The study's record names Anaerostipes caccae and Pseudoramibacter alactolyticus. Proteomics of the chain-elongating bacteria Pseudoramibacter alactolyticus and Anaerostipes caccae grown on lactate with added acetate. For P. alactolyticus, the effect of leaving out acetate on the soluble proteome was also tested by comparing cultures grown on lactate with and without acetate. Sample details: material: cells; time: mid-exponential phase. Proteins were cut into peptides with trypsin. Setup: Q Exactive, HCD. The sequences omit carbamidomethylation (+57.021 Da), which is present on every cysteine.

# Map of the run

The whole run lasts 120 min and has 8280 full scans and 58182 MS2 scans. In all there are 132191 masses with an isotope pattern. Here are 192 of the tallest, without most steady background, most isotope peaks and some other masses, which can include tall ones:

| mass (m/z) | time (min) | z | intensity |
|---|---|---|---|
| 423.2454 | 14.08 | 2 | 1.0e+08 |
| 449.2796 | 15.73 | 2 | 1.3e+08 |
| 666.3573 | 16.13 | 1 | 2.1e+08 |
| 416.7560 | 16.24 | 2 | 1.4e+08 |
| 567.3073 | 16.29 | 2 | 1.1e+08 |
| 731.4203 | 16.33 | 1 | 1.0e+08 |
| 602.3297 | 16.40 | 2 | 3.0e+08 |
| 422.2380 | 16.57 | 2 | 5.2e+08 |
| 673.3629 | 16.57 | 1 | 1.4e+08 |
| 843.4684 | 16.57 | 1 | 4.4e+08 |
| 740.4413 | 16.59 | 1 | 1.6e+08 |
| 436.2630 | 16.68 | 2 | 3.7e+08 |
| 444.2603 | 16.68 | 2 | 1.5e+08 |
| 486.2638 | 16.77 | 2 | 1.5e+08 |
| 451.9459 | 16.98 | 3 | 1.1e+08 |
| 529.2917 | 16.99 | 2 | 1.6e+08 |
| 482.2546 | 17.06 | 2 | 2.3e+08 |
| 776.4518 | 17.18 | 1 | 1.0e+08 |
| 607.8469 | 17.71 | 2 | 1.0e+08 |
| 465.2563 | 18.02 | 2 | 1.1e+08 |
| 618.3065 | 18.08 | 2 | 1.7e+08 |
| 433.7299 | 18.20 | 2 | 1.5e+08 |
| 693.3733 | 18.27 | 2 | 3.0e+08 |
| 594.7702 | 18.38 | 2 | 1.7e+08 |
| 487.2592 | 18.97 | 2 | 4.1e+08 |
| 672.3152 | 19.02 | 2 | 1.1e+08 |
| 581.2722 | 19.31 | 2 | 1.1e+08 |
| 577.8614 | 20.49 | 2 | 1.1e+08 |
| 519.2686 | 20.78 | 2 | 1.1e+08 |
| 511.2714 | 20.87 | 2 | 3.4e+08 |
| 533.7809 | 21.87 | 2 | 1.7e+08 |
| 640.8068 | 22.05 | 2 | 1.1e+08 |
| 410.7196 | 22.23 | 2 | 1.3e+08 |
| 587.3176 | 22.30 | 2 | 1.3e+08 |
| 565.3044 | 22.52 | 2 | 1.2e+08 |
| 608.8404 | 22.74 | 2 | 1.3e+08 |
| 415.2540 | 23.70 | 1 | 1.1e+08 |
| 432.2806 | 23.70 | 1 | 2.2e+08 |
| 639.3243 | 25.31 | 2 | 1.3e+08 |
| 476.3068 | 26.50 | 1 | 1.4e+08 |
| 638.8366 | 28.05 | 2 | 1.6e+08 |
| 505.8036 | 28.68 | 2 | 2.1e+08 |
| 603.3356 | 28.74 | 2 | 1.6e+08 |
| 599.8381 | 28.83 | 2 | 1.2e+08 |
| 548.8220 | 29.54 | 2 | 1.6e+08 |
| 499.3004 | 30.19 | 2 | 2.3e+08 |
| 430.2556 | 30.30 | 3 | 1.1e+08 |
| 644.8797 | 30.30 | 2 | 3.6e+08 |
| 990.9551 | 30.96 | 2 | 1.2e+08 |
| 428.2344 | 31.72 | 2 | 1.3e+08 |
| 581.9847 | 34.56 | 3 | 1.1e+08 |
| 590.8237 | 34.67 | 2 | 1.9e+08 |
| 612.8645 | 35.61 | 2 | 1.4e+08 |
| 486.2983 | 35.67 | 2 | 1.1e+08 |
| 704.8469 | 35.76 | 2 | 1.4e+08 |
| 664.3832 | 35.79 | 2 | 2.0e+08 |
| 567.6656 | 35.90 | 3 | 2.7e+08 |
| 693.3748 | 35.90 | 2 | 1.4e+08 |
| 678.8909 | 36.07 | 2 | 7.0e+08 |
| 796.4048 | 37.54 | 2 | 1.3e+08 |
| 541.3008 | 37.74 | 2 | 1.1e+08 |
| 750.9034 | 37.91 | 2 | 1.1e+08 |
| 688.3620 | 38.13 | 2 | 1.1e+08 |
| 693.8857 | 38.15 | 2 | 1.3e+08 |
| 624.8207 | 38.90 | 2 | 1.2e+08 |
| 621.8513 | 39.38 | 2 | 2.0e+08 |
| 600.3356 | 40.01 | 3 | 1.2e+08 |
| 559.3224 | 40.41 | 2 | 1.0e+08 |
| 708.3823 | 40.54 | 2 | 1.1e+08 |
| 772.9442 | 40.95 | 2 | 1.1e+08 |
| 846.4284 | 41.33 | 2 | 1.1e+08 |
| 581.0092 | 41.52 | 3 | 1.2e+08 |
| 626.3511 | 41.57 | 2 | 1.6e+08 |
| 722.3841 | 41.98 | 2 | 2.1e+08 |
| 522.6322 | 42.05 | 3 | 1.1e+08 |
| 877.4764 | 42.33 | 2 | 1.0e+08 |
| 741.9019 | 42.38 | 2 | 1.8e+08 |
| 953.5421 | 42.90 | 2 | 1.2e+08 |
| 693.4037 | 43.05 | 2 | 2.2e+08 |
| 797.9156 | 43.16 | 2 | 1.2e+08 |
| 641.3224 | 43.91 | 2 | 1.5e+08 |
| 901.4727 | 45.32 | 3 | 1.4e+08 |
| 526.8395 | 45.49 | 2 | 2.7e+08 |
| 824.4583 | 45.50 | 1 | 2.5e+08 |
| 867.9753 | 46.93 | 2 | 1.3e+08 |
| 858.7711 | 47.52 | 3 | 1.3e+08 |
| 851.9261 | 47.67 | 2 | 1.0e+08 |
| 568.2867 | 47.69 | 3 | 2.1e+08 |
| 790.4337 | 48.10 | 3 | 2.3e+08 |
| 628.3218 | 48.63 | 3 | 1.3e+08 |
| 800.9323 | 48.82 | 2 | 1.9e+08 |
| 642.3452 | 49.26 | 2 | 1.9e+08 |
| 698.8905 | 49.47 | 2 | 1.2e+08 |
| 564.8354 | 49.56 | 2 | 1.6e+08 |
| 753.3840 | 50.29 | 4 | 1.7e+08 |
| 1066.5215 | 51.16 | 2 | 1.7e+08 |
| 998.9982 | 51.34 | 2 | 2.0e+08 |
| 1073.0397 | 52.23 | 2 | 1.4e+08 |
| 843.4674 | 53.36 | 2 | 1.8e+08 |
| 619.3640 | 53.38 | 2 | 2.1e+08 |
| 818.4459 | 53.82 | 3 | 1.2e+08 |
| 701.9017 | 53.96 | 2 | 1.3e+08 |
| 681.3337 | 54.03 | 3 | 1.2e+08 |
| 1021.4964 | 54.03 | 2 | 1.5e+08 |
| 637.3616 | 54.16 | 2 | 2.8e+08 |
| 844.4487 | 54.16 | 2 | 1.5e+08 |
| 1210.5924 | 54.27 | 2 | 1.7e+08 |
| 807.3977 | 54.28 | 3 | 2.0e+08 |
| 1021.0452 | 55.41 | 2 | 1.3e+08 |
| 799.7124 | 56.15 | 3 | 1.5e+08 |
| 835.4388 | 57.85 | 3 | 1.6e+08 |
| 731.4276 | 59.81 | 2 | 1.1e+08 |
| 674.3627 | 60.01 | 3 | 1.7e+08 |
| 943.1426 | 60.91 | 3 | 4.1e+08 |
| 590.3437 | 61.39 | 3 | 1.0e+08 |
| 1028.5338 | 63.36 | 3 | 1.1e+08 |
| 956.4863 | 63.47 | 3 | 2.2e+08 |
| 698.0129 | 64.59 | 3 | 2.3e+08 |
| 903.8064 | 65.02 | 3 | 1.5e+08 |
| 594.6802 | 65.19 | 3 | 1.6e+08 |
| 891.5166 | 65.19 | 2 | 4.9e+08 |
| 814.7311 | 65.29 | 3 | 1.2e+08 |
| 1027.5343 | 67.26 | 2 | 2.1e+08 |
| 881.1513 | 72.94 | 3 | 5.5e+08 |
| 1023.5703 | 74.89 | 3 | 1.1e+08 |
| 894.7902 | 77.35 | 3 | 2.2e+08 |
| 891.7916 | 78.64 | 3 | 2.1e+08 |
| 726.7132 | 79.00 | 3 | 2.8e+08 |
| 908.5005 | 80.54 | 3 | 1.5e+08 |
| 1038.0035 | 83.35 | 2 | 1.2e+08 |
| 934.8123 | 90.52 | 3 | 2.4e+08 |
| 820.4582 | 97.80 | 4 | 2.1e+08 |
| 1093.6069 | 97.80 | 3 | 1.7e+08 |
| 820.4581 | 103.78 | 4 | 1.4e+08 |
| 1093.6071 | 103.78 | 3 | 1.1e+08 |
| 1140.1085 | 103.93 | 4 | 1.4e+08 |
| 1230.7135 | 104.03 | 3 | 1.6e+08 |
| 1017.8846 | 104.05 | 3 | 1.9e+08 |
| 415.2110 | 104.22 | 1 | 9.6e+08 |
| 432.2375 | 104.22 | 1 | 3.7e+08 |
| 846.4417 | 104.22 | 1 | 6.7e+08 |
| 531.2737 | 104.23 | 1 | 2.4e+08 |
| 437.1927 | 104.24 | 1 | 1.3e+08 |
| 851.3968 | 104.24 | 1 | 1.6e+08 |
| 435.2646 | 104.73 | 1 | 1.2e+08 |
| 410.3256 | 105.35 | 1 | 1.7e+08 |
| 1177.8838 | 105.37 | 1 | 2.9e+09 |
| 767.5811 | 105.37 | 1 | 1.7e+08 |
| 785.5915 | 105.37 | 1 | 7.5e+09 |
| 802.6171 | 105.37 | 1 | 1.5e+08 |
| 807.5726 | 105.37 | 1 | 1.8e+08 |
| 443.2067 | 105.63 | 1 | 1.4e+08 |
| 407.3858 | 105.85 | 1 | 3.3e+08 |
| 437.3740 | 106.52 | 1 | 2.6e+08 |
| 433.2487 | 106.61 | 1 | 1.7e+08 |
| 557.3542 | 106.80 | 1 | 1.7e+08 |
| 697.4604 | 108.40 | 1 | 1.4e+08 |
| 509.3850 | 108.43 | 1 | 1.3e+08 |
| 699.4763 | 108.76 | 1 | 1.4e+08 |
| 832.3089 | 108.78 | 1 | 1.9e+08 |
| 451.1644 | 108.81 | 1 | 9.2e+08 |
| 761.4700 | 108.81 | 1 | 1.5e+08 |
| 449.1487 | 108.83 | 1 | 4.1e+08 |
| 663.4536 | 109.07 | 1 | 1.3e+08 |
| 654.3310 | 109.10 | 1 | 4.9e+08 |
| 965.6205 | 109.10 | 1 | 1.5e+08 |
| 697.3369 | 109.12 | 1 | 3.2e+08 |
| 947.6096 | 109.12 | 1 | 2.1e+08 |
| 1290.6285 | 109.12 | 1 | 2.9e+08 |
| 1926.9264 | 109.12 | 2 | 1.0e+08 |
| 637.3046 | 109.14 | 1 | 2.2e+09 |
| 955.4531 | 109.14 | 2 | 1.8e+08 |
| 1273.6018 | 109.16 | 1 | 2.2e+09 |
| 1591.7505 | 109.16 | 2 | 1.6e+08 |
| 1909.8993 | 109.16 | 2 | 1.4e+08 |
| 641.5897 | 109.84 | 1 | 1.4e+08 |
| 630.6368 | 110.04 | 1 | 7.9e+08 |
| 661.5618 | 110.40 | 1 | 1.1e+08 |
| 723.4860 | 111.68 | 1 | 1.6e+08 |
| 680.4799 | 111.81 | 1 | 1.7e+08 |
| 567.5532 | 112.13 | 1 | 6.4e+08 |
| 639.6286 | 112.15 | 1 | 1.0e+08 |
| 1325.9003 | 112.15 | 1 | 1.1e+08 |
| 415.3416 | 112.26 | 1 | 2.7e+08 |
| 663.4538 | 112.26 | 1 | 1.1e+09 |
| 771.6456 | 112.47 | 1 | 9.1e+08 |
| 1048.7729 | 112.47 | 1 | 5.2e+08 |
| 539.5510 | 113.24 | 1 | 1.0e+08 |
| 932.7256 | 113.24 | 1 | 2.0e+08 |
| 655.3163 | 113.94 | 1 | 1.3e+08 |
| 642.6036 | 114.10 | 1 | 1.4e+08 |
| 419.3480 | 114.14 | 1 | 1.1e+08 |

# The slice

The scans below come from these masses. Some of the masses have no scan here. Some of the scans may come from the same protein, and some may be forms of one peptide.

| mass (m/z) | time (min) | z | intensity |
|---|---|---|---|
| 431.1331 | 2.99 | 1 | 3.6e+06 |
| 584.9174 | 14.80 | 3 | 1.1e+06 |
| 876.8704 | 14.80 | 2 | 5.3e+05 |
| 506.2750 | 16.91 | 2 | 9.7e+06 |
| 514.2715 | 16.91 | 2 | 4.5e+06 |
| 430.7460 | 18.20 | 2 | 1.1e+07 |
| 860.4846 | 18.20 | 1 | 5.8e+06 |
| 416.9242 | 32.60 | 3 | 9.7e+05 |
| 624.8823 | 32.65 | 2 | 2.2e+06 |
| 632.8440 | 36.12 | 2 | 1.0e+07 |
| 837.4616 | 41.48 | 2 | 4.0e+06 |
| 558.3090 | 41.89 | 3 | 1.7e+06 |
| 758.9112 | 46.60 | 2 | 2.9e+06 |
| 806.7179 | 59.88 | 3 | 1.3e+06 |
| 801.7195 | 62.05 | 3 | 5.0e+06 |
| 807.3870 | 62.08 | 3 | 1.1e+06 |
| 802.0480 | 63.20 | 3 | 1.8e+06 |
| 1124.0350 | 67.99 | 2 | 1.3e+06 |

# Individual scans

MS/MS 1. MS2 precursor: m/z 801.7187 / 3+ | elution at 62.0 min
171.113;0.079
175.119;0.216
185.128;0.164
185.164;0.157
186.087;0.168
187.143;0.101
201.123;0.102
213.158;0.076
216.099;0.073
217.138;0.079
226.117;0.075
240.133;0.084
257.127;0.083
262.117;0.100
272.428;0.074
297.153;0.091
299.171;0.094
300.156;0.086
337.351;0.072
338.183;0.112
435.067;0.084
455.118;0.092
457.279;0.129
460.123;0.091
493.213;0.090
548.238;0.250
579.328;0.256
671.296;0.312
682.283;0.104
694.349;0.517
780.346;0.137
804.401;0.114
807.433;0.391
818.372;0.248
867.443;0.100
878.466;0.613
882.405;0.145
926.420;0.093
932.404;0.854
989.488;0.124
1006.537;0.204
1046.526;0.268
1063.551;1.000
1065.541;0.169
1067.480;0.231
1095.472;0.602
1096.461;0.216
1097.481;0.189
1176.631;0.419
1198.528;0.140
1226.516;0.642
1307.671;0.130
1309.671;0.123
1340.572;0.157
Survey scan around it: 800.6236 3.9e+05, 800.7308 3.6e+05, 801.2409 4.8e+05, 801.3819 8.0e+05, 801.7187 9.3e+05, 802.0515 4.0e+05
Assignments: 175.119 y1 +R, 338.183 y2 +Y, 579.328 y4 +QI, 694.349 y5 +D, 807.433 y6 +I, 878.466 y7 +A, 1006.537 y8 +Q, 1063.551 y9 +G, 1176.631 y10 +L, 1307.671 y11 +M, 671.296 b6, 818.372 b7 +F, 932.404 b8 +N, 1095.472 b9 +Y, 548.238 b9²⁺, 1226.516 b10 +M, 989.488 y8-NH3, 1046.526 y9-NH3, 1067.480 a9, 171.113 int. LG, 185.128 int. AI, 186.087 int. GQ, 257.127 int. GQA, 262.117 int. FN, 299.171 int. LGQ, 300.156 int. AID
Peptide call: RMNGPDFNYMLGQAIDQIYR with an M+1 precursor
ID confidence: 99%
Source protein: fructose-bisphosphate aldolase (HMP0721_2278, E6MJU3)

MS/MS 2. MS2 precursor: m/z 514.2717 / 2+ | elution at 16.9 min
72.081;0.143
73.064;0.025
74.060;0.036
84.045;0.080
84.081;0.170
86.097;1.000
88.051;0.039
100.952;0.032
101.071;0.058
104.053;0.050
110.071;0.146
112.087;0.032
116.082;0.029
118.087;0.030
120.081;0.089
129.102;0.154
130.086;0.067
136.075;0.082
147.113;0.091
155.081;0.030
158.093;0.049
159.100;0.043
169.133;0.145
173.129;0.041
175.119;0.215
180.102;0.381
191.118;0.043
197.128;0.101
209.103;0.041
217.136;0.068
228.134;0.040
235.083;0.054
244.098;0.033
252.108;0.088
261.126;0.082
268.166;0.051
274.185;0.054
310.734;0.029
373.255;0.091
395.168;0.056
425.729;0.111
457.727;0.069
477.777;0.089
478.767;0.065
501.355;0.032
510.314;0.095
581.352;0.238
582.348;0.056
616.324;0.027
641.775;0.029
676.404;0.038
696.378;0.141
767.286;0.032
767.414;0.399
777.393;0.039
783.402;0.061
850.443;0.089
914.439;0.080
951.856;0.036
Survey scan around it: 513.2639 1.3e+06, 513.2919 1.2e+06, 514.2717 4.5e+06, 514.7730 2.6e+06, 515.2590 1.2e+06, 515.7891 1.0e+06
Assignments: 175.119 y1 +R, 274.185 y2 +V, 373.255 y3 +V, 510.314 y4 +H, 581.352 y5 +A, 696.378 y6 +D, 767.414 y7 +A, 914.439 y8 +M(+15.99), 457.727 y8²⁺, 261.126 b2 +IM(+15.99), 158.093 y1-NH3, 425.729 y8-CH4SO²⁺, 197.128 b2-CH4SO, 268.166 b3-CH4SO, 209.103 int. AH, 395.168 int. ADAH, 72.081 imm V, 86.097 imm L/I, 104.053 imm M, 110.071 imm H, 112.087 imm R-NH3
Peptide call: IM(+15.99)ADAHVVR
ID confidence: 99%
Source protein: fructose-bisphosphate aldolase (HMP0721_2278, E6MJU3)

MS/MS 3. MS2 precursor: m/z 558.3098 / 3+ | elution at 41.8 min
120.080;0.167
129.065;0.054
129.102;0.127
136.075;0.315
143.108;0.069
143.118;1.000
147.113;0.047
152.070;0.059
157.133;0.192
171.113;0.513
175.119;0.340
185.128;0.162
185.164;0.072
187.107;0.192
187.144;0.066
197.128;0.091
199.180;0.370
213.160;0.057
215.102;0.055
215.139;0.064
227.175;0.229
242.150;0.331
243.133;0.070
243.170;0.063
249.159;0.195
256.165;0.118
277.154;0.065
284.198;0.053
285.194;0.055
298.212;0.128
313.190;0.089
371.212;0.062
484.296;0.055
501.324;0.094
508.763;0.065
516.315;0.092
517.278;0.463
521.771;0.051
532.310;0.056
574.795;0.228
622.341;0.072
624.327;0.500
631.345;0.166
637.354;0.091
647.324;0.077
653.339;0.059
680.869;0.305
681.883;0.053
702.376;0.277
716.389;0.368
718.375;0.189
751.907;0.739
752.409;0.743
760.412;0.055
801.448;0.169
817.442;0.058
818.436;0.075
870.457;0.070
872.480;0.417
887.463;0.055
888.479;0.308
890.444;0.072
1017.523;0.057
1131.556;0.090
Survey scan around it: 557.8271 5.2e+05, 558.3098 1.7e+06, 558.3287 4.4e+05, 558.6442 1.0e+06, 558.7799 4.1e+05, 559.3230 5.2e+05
Assignments: 175.119 y1 +R, 501.324 y4 +IGR, 517.278 y8²⁺, 574.795 y9²⁺ +D, 624.327 y10²⁺ +V, 680.869 y11²⁺ +I, 716.389 y12²⁺ +A, 751.907 y13²⁺ +A, 171.113 b2 +GI, 242.150 b3 +A, 313.190 b4 +A, 371.212 y3-NH3, 484.296 y4-NH3, 760.412 y6-NH3, 508.763 y8-NH3²⁺, 1131.556 y9-NH3, 143.118 a2, 285.194 a4, 157.133 int. IA-CO, 185.128 int. IA, 185.164 int. IV-CO, 187.107 int. VD-CO, 213.160 int. IV, 215.102 int. VD, 215.139 int. EI-CO, 243.133 int. EI, 256.165 int. IAA, 284.198 int. AIV, 120.080 imm F, 752.409 y13²⁺+i
Peptide call: GIAAIVDQQFEIGRR
ID confidence: 99%
Source protein: fructose-bisphosphate aldolase (HMP0721_2278, E6MJU3)

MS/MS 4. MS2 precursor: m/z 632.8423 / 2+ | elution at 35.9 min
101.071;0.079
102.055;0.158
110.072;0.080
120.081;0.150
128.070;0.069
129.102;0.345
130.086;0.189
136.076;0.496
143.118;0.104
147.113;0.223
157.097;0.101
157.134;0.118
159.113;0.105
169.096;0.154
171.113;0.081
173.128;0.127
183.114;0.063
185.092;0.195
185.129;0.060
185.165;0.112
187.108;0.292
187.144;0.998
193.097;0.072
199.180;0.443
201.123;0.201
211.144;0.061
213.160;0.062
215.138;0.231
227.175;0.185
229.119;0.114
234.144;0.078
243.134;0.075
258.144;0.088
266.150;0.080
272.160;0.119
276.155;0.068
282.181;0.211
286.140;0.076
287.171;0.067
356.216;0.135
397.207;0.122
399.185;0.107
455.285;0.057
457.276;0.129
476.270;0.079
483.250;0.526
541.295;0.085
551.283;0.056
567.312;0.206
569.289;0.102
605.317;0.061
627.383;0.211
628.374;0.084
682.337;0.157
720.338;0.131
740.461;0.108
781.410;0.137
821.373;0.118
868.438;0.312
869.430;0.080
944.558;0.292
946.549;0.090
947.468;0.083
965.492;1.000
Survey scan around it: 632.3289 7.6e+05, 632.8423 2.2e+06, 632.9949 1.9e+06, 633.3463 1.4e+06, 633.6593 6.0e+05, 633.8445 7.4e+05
Assignments: 147.113 y1 +K, 234.144 y2 +S, 397.207 y3 +Y, 567.312 y5 +GL, 682.337 y6 +D, 781.410 y7 +V, 868.438 y8 +S, 965.492 y9 +P, 483.250 y9²⁺, 187.108 b2 +VS, 129.102 y1-H2O, 130.086 y1-NH3, 169.096 b2-H2O, 282.181 b3-H2O, 159.113 a2, 286.140 int. DGL, 399.185 int. PSVD, 569.289 int. PSVDGL, 136.076 imm Y
Peptide call: VSIPSVDGLYSK
ID confidence: 99%
Source protein: fructose-bisphosphate aldolase (HMP0721_2278, E6MJU3)

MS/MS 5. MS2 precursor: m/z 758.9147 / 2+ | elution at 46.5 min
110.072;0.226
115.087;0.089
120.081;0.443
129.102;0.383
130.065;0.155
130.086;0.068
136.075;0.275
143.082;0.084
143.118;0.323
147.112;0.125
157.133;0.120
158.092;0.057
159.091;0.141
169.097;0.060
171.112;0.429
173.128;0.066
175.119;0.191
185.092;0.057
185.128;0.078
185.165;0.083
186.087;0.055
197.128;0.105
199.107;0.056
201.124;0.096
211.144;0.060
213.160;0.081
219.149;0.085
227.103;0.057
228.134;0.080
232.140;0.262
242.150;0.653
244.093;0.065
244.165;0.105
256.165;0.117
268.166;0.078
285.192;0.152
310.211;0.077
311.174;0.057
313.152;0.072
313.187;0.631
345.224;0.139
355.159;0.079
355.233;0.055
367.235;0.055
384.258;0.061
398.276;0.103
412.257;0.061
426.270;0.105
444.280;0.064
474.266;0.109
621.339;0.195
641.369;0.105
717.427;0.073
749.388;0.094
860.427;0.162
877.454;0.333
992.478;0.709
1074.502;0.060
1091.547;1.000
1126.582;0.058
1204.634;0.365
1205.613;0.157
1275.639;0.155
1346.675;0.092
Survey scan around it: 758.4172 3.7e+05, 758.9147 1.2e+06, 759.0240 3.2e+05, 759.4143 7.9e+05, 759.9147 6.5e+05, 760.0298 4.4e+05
Relative to scan 3, this peptide measures about 156.09 Da lighter. Recurring here: scan 3's b2, b3, b4 and y1. Shifted by that mass: that scan's y4 to 345.224 (y3 here).
Assignments: 175.119 y1 +R, 232.140 y2 +G, 345.224 y3 +I, 474.266 y4 +E, 621.339 y5 +F, 749.388 y6 +Q, 877.454 y7 +Q, 992.478 y8 +D, 1091.547 y9 +V, 1204.634 y10 +I, 171.112 b2 +GI, 242.150 b3 +A, 313.187 b4 +A, 426.270 b5 +I, 158.092 y1-NH3, 860.427 y7-NH3, 143.118 a2, 285.192 a4, 398.276 a5, 115.087 int. AA-CO, 143.082 int. AA, 157.133 int. IA-CO, 185.128 int. IA, 185.165 int. IV-CO, 213.160 int. IV, 244.093 int. DQ, 256.165 int. IAA, 355.233 int. AAIV, 120.081 imm F
Peptide call: GIAAIVDQQFEIGR
ID confidence: 90%
Source protein: fructose-bisphosphate aldolase (HMP0721_2278, E6MJU3)

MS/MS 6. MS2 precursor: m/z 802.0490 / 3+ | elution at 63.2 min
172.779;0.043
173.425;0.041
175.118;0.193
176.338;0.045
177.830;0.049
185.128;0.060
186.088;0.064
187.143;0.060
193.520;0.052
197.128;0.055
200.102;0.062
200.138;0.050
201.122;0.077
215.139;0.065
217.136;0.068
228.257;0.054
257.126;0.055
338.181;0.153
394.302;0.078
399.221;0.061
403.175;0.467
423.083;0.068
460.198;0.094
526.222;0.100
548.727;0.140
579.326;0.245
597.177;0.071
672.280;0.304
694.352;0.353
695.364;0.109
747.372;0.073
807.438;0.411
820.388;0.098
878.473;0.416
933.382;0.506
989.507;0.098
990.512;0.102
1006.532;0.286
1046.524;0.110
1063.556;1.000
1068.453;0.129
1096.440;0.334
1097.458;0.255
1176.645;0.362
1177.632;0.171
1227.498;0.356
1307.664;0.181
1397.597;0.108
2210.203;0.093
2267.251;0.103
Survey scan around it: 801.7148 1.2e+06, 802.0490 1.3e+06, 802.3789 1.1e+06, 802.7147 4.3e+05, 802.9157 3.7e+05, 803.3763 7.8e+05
Assignments: 175.118 y1 +R, 338.181 y2 +Y, 579.326 y4 +QI, 694.352 y5 +D, 807.438 y6 +I, 878.473 y7 +A, 1006.532 y8 +Q, 1063.556 y9 +G, 1176.645 y10 +L, 1307.664 y11 +M, 403.175 b3 +RMN(+0.98), 460.198 b4 +G, 672.280 b6 +PD, 933.382 b8 +FN, 1096.440 b9 +Y, 548.727 b9²⁺, 1227.498 b10 +M, 1397.597 b12 +LG, 989.507 y8-NH3, 1046.524 y9-NH3, 1068.453 a9, 185.128 int. AI, 186.088 int. GQ, 200.102 int. QA, 257.126 int. GQA, 990.512 y8-NH3+i
Peptide call: RMN(+0.98)GPDFNYMLGQAIDQIYR with an M+1 precursor
ID confidence: 90%
Source protein: fructose-bisphosphate aldolase (HMP0721_2278, E6MJU3)

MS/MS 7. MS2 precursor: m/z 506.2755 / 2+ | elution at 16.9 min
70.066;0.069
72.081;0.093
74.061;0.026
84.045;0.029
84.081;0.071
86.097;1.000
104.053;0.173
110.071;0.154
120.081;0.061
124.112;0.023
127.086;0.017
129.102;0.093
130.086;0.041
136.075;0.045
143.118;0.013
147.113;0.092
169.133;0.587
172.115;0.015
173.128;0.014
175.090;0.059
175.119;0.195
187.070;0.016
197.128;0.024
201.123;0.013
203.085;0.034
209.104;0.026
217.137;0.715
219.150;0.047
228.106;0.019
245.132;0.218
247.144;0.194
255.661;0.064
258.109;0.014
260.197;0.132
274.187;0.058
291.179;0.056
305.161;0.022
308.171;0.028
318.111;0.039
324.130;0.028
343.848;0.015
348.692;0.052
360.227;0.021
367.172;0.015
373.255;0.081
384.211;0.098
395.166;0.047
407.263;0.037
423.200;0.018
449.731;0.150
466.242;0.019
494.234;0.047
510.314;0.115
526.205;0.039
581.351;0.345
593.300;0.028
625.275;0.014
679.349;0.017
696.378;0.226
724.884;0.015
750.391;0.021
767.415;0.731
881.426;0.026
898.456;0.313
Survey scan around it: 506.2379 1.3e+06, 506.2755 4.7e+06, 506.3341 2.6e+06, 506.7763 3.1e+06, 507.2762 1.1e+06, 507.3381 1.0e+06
Against scan 2, the neutral mass is about 15.99 Da lighter. Recurring here: that scan's y1, y2, y3, y4, y5, y6 and y7. Shifted by that mass, divided by the ion's charge: scan 2's b2 to 245.132, y8 to 898.456, y8²⁺ to 449.731.
Assignments: 175.119 y1 +R, 274.187 y2 +V, 373.255 y3 +V, 510.314 y4 +H, 255.661 y4²⁺, 581.351 y5 +A, 291.179 y5²⁺, 696.378 y6 +D, 348.692 y6²⁺, 767.415 y7 +A, 384.211 y7²⁺, 898.456 y8 +M, 449.731 y8²⁺, 245.132 b2 +IM, 247.144 y4-NH3²⁺, 679.349 y6-NH3, 750.391 y7-NH3, 881.426 y8-NH3, 217.137 a2, 175.090 int. MA-CO, 187.070 int. AD, 203.085 int. MA, 209.104 int. AH, 258.109 int. ADA, 308.171 int. AHV, 318.111 int. MAD, 324.130 int. DAH, 395.166 int. ADAH, 423.200 int. DAHV, 72.081 imm V, 86.097 imm L/I, 104.053 imm M, 110.071 imm H
Peptide call: IMADAHVVR
ID confidence: 99%
Source protein: fructose-bisphosphate aldolase (HMP0721_2278, E6MJU3)

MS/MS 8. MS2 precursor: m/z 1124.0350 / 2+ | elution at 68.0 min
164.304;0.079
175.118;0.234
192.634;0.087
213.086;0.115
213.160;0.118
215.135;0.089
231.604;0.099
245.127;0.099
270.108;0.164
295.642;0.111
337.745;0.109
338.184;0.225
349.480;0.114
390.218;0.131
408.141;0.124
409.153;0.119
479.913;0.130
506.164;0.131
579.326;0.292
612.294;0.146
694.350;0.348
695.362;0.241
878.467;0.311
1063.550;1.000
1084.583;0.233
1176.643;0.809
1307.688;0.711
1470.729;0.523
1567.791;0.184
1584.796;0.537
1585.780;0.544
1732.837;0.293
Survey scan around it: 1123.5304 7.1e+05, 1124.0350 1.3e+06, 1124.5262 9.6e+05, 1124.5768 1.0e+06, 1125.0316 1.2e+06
Assignments: 175.118 y1 +R, 338.184 y2 +Y, 579.326 y4 +QI, 694.350 y5 +D, 878.467 y7 +AI, 1063.550 y9 +GQ, 1176.643 y10 +L, 1307.688 y11 +M, 1470.729 y12 +Y, 1584.796 y13 +N, 213.086 int. PD, 270.108 int. GPD, 409.153 int. NYM
Peptide call: MNGPDFNYMLGQAIDQIYR with an M+1 precursor
ID confidence: 45%
Lower-ranked matches: MNGPDFN(+0.98)YMLGQAIDQIYR (confidence 35%); MN(+0.98)GPDFNYMLGQAIDQIYR (confidence 15%)
Either deamidation, or the instrument picked a heavier isotope.
Source protein: fructose-bisphosphate aldolase (HMP0721_2278, E6MJU3)

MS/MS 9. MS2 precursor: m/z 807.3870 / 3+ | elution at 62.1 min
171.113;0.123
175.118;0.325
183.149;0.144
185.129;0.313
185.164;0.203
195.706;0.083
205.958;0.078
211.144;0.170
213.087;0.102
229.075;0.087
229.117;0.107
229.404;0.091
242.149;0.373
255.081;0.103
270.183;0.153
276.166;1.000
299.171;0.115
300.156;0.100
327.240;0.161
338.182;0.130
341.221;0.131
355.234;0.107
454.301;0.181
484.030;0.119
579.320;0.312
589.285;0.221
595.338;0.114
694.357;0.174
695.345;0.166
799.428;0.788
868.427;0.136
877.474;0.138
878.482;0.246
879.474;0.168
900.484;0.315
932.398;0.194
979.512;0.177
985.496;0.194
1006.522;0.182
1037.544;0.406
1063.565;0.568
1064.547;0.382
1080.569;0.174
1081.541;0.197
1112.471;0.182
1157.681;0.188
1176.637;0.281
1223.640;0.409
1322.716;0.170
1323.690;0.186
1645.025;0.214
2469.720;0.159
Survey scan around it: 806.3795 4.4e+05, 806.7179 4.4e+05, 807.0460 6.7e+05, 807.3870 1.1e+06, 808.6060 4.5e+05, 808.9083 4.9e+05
Assignments: 175.118 y1 +R, 338.182 y2 +Y, 579.320 y4 +QI, 694.357 y5 +D, 878.482 y7 +AI, 1006.522 y8 +Q, 1063.565 y9 +G, 1176.637 y10 +L, 1323.690 y11 +M(+15.99), 932.398 b8, 299.171 int. LGQ, 300.156 int. AID
Peptide call: RMNGPDFNYM(+15.99)LGQAIDQIYR with an M+2 precursor
ID confidence: 98%
Source protein: fructose-bisphosphate aldolase (HMP0721_2278, E6MJU3)

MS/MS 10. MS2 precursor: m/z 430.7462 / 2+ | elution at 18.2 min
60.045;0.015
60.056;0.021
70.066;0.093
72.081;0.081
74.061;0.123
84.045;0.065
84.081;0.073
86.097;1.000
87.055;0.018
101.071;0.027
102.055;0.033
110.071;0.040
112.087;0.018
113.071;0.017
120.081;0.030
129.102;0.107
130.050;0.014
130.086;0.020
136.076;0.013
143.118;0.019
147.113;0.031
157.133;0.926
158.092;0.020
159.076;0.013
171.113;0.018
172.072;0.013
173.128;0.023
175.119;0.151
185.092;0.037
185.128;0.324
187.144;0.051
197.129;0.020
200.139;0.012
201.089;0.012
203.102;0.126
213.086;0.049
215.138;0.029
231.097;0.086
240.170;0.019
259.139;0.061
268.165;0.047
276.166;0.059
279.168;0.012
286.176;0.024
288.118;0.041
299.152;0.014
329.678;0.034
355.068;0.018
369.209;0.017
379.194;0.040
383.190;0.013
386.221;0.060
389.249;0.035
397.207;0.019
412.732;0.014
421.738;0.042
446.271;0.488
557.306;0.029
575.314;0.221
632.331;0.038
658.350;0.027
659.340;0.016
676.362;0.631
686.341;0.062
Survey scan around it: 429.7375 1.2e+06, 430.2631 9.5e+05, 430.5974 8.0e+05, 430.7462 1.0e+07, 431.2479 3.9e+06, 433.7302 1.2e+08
Assignments: 175.119 y1 +R, 276.166 y2 +T, 389.249 y3 +L, 446.271 y4 +G, 575.314 y5 +E, 676.362 y6 +T, 185.128 b2 +AL, 286.176 b3 +T, 158.092 y1-NH3, 259.139 y2-NH3, 557.306 y5-H2O, 658.350 y6-H2O, 659.340 y6-NH3, 329.678 y6-H2O²⁺, 386.221 y7-H2O²⁺, 268.165 b3-H2O, 397.207 b4-H2O, 157.133 a2, 421.738 p-H2O²⁺, 143.118 int. GL-CO, 171.113 int. GL, 187.144 int. LT-CO, 197.129 int. LT-H2O, 203.102 int. TE-CO, 213.086 int. TE-H2O, 215.138 int. LT, 231.097 int. TE, 288.118 int. TEG, 74.061 imm T, 84.045 imm E-H2O, 86.097 imm L/I, 102.055 imm E, 112.087 imm R-NH3
Peptide call: ALTEGLTR
ID confidence: 99%
Source protein: fructose-bisphosphate aldolase (HMP0721_2278, E6MJU3)

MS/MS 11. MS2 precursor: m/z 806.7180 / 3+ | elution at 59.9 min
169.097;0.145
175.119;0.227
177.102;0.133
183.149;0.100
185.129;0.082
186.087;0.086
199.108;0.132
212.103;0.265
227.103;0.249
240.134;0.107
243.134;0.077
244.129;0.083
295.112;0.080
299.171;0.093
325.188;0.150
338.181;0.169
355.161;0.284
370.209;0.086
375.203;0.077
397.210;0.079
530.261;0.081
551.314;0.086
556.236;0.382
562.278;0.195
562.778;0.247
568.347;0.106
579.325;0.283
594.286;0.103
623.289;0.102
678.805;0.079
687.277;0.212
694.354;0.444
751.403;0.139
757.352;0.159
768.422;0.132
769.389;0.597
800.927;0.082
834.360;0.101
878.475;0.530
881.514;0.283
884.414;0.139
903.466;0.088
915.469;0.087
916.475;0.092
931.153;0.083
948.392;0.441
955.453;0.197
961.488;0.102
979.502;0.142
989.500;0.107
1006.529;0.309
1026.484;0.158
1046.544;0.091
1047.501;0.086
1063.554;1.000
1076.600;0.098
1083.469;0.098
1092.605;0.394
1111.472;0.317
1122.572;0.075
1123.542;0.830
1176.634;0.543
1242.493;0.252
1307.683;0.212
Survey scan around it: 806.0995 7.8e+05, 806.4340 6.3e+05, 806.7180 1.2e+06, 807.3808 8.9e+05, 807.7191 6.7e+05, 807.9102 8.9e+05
Assignments: 175.119 y1 +R, 338.181 y2 +Y, 579.325 y4 +QI, 694.354 y5 +D, 878.475 y7 +AI, 1006.529 y8 +Q, 1063.554 y9 +G, 1176.634 y10 +L, 1307.683 y11 +M, 687.277 b6, 834.360 b7 +F, 948.392 b8 +N, 1111.472 b9 +Y, 556.236 b9²⁺, 1242.493 b10 +M, 989.500 y8-NH3, 1046.544 y9-NH3, 623.289 b6-CH4SO, 1083.469 a9, 185.129 int. AI, 186.087 int. GQ, 295.112 int. YM, 299.171 int. LGQ, 370.209 int. LGQA
Peptide call: RM(+15.99)NGPDFNYMLGQAIDQIYR
ID confidence: 99%
Source protein: fructose-bisphosphate aldolase (HMP0721_2278, E6MJU3)

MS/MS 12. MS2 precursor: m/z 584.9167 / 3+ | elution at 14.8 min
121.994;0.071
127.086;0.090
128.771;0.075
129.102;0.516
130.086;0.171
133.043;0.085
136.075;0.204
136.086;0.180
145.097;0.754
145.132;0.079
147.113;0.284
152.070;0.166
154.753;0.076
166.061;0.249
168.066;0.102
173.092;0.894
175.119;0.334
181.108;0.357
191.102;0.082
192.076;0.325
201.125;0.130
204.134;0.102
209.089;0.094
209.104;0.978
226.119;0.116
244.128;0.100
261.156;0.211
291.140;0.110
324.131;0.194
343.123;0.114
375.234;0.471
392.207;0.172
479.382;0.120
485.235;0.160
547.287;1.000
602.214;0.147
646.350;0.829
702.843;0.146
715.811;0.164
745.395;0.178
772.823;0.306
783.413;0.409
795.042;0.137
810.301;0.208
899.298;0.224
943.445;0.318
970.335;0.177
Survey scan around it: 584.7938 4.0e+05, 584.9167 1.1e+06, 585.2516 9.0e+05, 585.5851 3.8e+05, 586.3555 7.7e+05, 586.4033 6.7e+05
Assignments: 175.119 y1 +R, 375.234 y3 +TV, 547.287 y5 +GD, 646.350 y6 +V, 783.413 y7 +H, 392.207 y7²⁺, 943.445 y8 +C, 772.823 y13²⁺, 209.104 b2 +AH, 324.131 b3 +D, 810.301 b7, 970.335 b8 +C, 181.108 a2, 201.125 int. TV, 133.043 imm C(cam)
Peptide call: AHDENNECHVGDTVR
ID confidence: 99%
Source protein: Small ribosomal subunit protein uS17 (rpsQ, E6MHL7)

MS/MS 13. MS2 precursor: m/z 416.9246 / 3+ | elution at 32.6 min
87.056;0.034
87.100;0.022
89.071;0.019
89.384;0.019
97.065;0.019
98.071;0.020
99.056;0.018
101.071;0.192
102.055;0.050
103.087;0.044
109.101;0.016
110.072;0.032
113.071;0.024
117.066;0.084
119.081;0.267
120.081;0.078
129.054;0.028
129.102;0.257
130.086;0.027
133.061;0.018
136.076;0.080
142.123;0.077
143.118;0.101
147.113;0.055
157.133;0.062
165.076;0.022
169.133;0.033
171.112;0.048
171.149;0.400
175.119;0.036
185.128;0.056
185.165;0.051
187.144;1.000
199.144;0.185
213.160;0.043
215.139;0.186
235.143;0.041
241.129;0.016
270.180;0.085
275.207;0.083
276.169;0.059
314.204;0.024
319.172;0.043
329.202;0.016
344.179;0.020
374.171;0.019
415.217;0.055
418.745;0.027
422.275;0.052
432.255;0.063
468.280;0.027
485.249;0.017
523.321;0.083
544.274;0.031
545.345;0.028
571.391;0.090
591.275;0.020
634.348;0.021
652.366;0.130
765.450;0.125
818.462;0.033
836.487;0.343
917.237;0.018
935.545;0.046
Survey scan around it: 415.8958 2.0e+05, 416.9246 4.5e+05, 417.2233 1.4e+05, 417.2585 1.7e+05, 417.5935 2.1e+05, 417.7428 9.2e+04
Assignments: 147.113 y1 +K, 275.207 y2 +K, 422.275 y3 +F, 523.321 y4 +T, 652.366 y5 +E, 765.450 y6 +I, 836.487 y7 +A, 418.745 y7²⁺, 935.545 y8 +V, 468.280 y8²⁺, 215.139 b2 +TI, 314.204 b3 +V, 129.102 y1-H2O, 130.086 y1-NH3, 634.348 y5-H2O, 187.144 a2, 143.118 int. VA-CO, 157.133 int. AI-CO, 171.112 int. VA, 171.149 int. VV-CO, 185.128 int. AI, 185.165 int. IV-CO, 199.144 int. VV, 213.160 int. IV, 270.180 int. VVA, 276.169 int. FK, 344.179 int. IET, 415.217 int. AIET, 102.055 imm E, 120.081 imm F
Peptide call: TIVVAIETFKK
ID confidence: 99%
Source protein: Small ribosomal subunit protein uS17 (rpsQ, E6MHL7)

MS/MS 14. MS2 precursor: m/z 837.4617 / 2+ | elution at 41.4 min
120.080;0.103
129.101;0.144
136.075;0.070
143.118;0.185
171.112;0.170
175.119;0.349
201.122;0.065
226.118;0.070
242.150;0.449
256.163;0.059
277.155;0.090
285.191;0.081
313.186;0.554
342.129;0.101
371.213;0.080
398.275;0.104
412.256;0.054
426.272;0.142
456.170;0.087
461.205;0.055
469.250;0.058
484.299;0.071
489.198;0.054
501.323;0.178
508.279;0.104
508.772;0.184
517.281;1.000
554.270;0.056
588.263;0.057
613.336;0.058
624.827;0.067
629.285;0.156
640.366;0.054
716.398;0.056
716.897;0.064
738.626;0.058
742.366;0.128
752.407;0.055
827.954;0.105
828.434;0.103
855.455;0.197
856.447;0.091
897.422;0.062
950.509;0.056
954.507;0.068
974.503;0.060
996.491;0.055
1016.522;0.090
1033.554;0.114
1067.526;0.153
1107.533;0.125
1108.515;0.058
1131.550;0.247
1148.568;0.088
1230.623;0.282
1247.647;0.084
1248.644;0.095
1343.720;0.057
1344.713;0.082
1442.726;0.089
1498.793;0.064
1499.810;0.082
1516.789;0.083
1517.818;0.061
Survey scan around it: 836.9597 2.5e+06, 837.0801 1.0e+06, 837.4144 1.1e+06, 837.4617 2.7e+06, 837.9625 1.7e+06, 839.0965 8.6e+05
Assignments: 175.119 y1 +R, 501.323 y4 +IGR, 1033.554 y8, 517.281 y8²⁺, 1148.568 y9 +D, 1247.647 y10 +V, 716.398 y12²⁺ +AI, 171.112 b2 +GI, 242.150 b3 +A, 313.186 b4 +A, 426.272 b5 +I, 640.366 b7 +VD, 1498.793 b14, 371.213 y3-NH3, 484.299 y4-NH3, 613.336 y5-NH3, 1016.522 y8-NH3, 508.279 y8-H2O²⁺, 508.772 y8-NH3²⁺, 1131.550 y9-NH3, 1230.623 y10-NH3, 1343.720 y11-NH3, 143.118 a2, 285.191 a4, 398.275 a5, 827.954 p-H2O²⁺, 828.434 p-NH3²⁺, 256.163 int. IAA, 120.080 imm F, 716.897 y12²⁺+i, 1248.644 y10+i, 1344.713 y11-NH3+i
Peptide call: GIAAIVDQQFEIGRR with an M+1 precursor
ID confidence: 99%
Source protein: fructose-bisphosphate aldolase (HMP0721_2278, E6MJU3)

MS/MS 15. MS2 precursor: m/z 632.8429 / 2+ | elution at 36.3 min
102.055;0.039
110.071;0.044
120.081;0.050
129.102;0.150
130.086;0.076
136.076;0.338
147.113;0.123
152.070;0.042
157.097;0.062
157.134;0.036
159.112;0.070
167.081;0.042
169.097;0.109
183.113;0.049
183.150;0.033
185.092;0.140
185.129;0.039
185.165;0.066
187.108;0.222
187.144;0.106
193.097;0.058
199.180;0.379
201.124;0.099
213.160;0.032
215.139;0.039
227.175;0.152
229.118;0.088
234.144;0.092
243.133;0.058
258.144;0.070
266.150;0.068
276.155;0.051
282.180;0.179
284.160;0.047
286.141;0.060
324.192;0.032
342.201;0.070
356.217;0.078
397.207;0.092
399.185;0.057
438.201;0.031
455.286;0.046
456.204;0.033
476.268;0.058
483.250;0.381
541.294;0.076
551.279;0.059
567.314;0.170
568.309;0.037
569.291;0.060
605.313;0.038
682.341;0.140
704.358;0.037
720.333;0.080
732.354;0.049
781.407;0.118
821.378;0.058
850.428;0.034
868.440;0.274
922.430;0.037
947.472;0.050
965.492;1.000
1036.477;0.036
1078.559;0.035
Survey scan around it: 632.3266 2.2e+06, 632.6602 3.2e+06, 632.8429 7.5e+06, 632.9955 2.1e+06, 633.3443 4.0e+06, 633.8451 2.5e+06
Same precursor as scan 4 and at about the same time. Shared peaks include scan 4's y2, y3, y5, y6, y7, y8, y9 and y9²⁺.
Assignments: 147.113 y1 +K, 234.144 y2 +S, 397.207 y3 +Y, 567.314 y5 +GL, 682.341 y6 +D, 781.407 y7 +V, 868.440 y8 +S, 965.492 y9 +P, 483.250 y9²⁺, 187.108 b2 +VS, 129.102 y1-H2O, 130.086 y1-NH3, 850.428 y8-H2O, 169.097 b2-H2O, 282.180 b3-H2O, 159.112 a2, 157.097 int. PS-CO, 167.081 int. PS-H2O, 183.113 int. SI-H2O, 185.092 int. PS, 201.124 int. SI, 266.150 int. PSV-H2O, 284.160 int. PSV, 286.141 int. DGL, 399.185 int. PSVD, 569.291 int. PSVDGL, 136.076 imm Y
Peptide call: VSIPSVDGLYSK
ID confidence: 99%
Source protein: fructose-bisphosphate aldolase (HMP0721_2278, E6MJU3)

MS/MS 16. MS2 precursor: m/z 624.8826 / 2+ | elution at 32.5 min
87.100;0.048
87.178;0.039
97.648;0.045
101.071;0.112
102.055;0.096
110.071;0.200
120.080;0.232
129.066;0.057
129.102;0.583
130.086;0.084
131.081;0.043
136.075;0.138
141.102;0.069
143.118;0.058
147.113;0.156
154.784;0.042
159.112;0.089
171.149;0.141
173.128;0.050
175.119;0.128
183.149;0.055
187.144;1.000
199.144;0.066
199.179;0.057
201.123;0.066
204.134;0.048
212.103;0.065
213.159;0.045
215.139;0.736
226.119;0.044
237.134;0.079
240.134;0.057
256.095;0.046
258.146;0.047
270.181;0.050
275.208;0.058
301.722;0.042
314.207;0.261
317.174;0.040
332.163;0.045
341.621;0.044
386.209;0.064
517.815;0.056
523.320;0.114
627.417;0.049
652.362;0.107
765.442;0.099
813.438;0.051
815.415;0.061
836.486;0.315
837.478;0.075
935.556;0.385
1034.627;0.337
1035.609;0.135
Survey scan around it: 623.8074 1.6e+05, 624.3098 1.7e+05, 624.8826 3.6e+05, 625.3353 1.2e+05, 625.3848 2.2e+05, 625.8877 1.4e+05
Same neutral mass as scan 13, at another charge and at about the same time. Shared peaks include scan 13's b3, y1, y2, y4, y5, y6, y7 and y8.
Assignments: 147.113 y1 +K, 275.208 y2 +K, 523.320 y4 +TF, 652.362 y5 +E, 765.442 y6 +I, 836.486 y7 +A, 935.556 y8 +V, 1034.627 y9 +V, 517.815 y9²⁺, 215.139 b2 +TI, 314.207 b3 +V, 129.102 y1-H2O, 130.086 y1-NH3, 187.144 a2, 171.149 int. VV-CO, 199.144 int. VV, 213.159 int. IV, 270.181 int. VVA, 102.055 imm E, 120.080 imm F
Peptide call: TIVVAIETFKK
ID confidence: 99%
Source protein: Small ribosomal subunit protein uS17 (rpsQ, E6MHL7)

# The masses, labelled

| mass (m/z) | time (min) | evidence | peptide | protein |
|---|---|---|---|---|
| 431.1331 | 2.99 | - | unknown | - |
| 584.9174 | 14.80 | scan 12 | AHDENNECHVGDTVR | rpsQ |
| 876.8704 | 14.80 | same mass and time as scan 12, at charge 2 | AHDENNECHVGDTVR | rpsQ |
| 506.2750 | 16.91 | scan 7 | IMADAHVVR | fructose-bisphosphate aldolase (E6MJU3) |
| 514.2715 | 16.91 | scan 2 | IM(+15.99)ADAHVVR | fructose-bisphosphate aldolase (E6MJU3) |
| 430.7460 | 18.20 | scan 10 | ALTEGLTR | fructose-bisphosphate aldolase (E6MJU3) |
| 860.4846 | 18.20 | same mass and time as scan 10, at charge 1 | ALTEGLTR | fructose-bisphosphate aldolase (E6MJU3) |
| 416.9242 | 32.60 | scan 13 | TIVVAIETFKK | rpsQ |
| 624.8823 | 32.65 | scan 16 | TIVVAIETFKK | rpsQ |
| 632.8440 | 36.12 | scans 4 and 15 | VSIPSVDGLYSK | fructose-bisphosphate aldolase (E6MJU3) |
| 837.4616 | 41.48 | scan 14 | GIAAIVDQQFEIGRR with an M+1 precursor | fructose-bisphosphate aldolase (E6MJU3) |
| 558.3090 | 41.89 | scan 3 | GIAAIVDQQFEIGRR | fructose-bisphosphate aldolase (E6MJU3) |
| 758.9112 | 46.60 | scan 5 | GIAAIVDQQFEIGR | fructose-bisphosphate aldolase (E6MJU3) |
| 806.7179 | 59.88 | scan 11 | RM(+15.99)NGPDFNYMLGQAIDQIYR | fructose-bisphosphate aldolase (E6MJU3) |
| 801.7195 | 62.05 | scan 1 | RMNGPDFNYMLGQAIDQIYR with an M+1 precursor | fructose-bisphosphate aldolase (E6MJU3) |
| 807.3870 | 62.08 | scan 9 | RMNGPDFNYM(+15.99)LGQAIDQIYR with an M+2 precursor | fructose-bisphosphate aldolase (E6MJU3) |
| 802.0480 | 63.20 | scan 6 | RMN(+0.98)GPDFNYMLGQAIDQIYR with an M+1 precursor | fructose-bisphosphate aldolase (E6MJU3) |
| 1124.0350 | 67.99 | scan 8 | MNGPDFNYMLGQAIDQIYR with an M+1 precursor (uncertain) | fructose-bisphosphate aldolase (E6MJU3) |

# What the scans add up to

- Scans 1, 2, 3, 4, 5, 6, 7, 8, 9, 10, 11, 14 and 15: 7 peptides of fructose-bisphosphate aldolase (HMP0721_2278, E6MJU3). These scans cover residues 151-165, 214-234 and 264-291 of its 294 residues.
- Scans 12, 13 and 16: 2 peptides of Small ribosomal subunit protein uS17 (rpsQ, E6MHL7). These scans cover residues 21-31 and 47-61 of its 84 residues.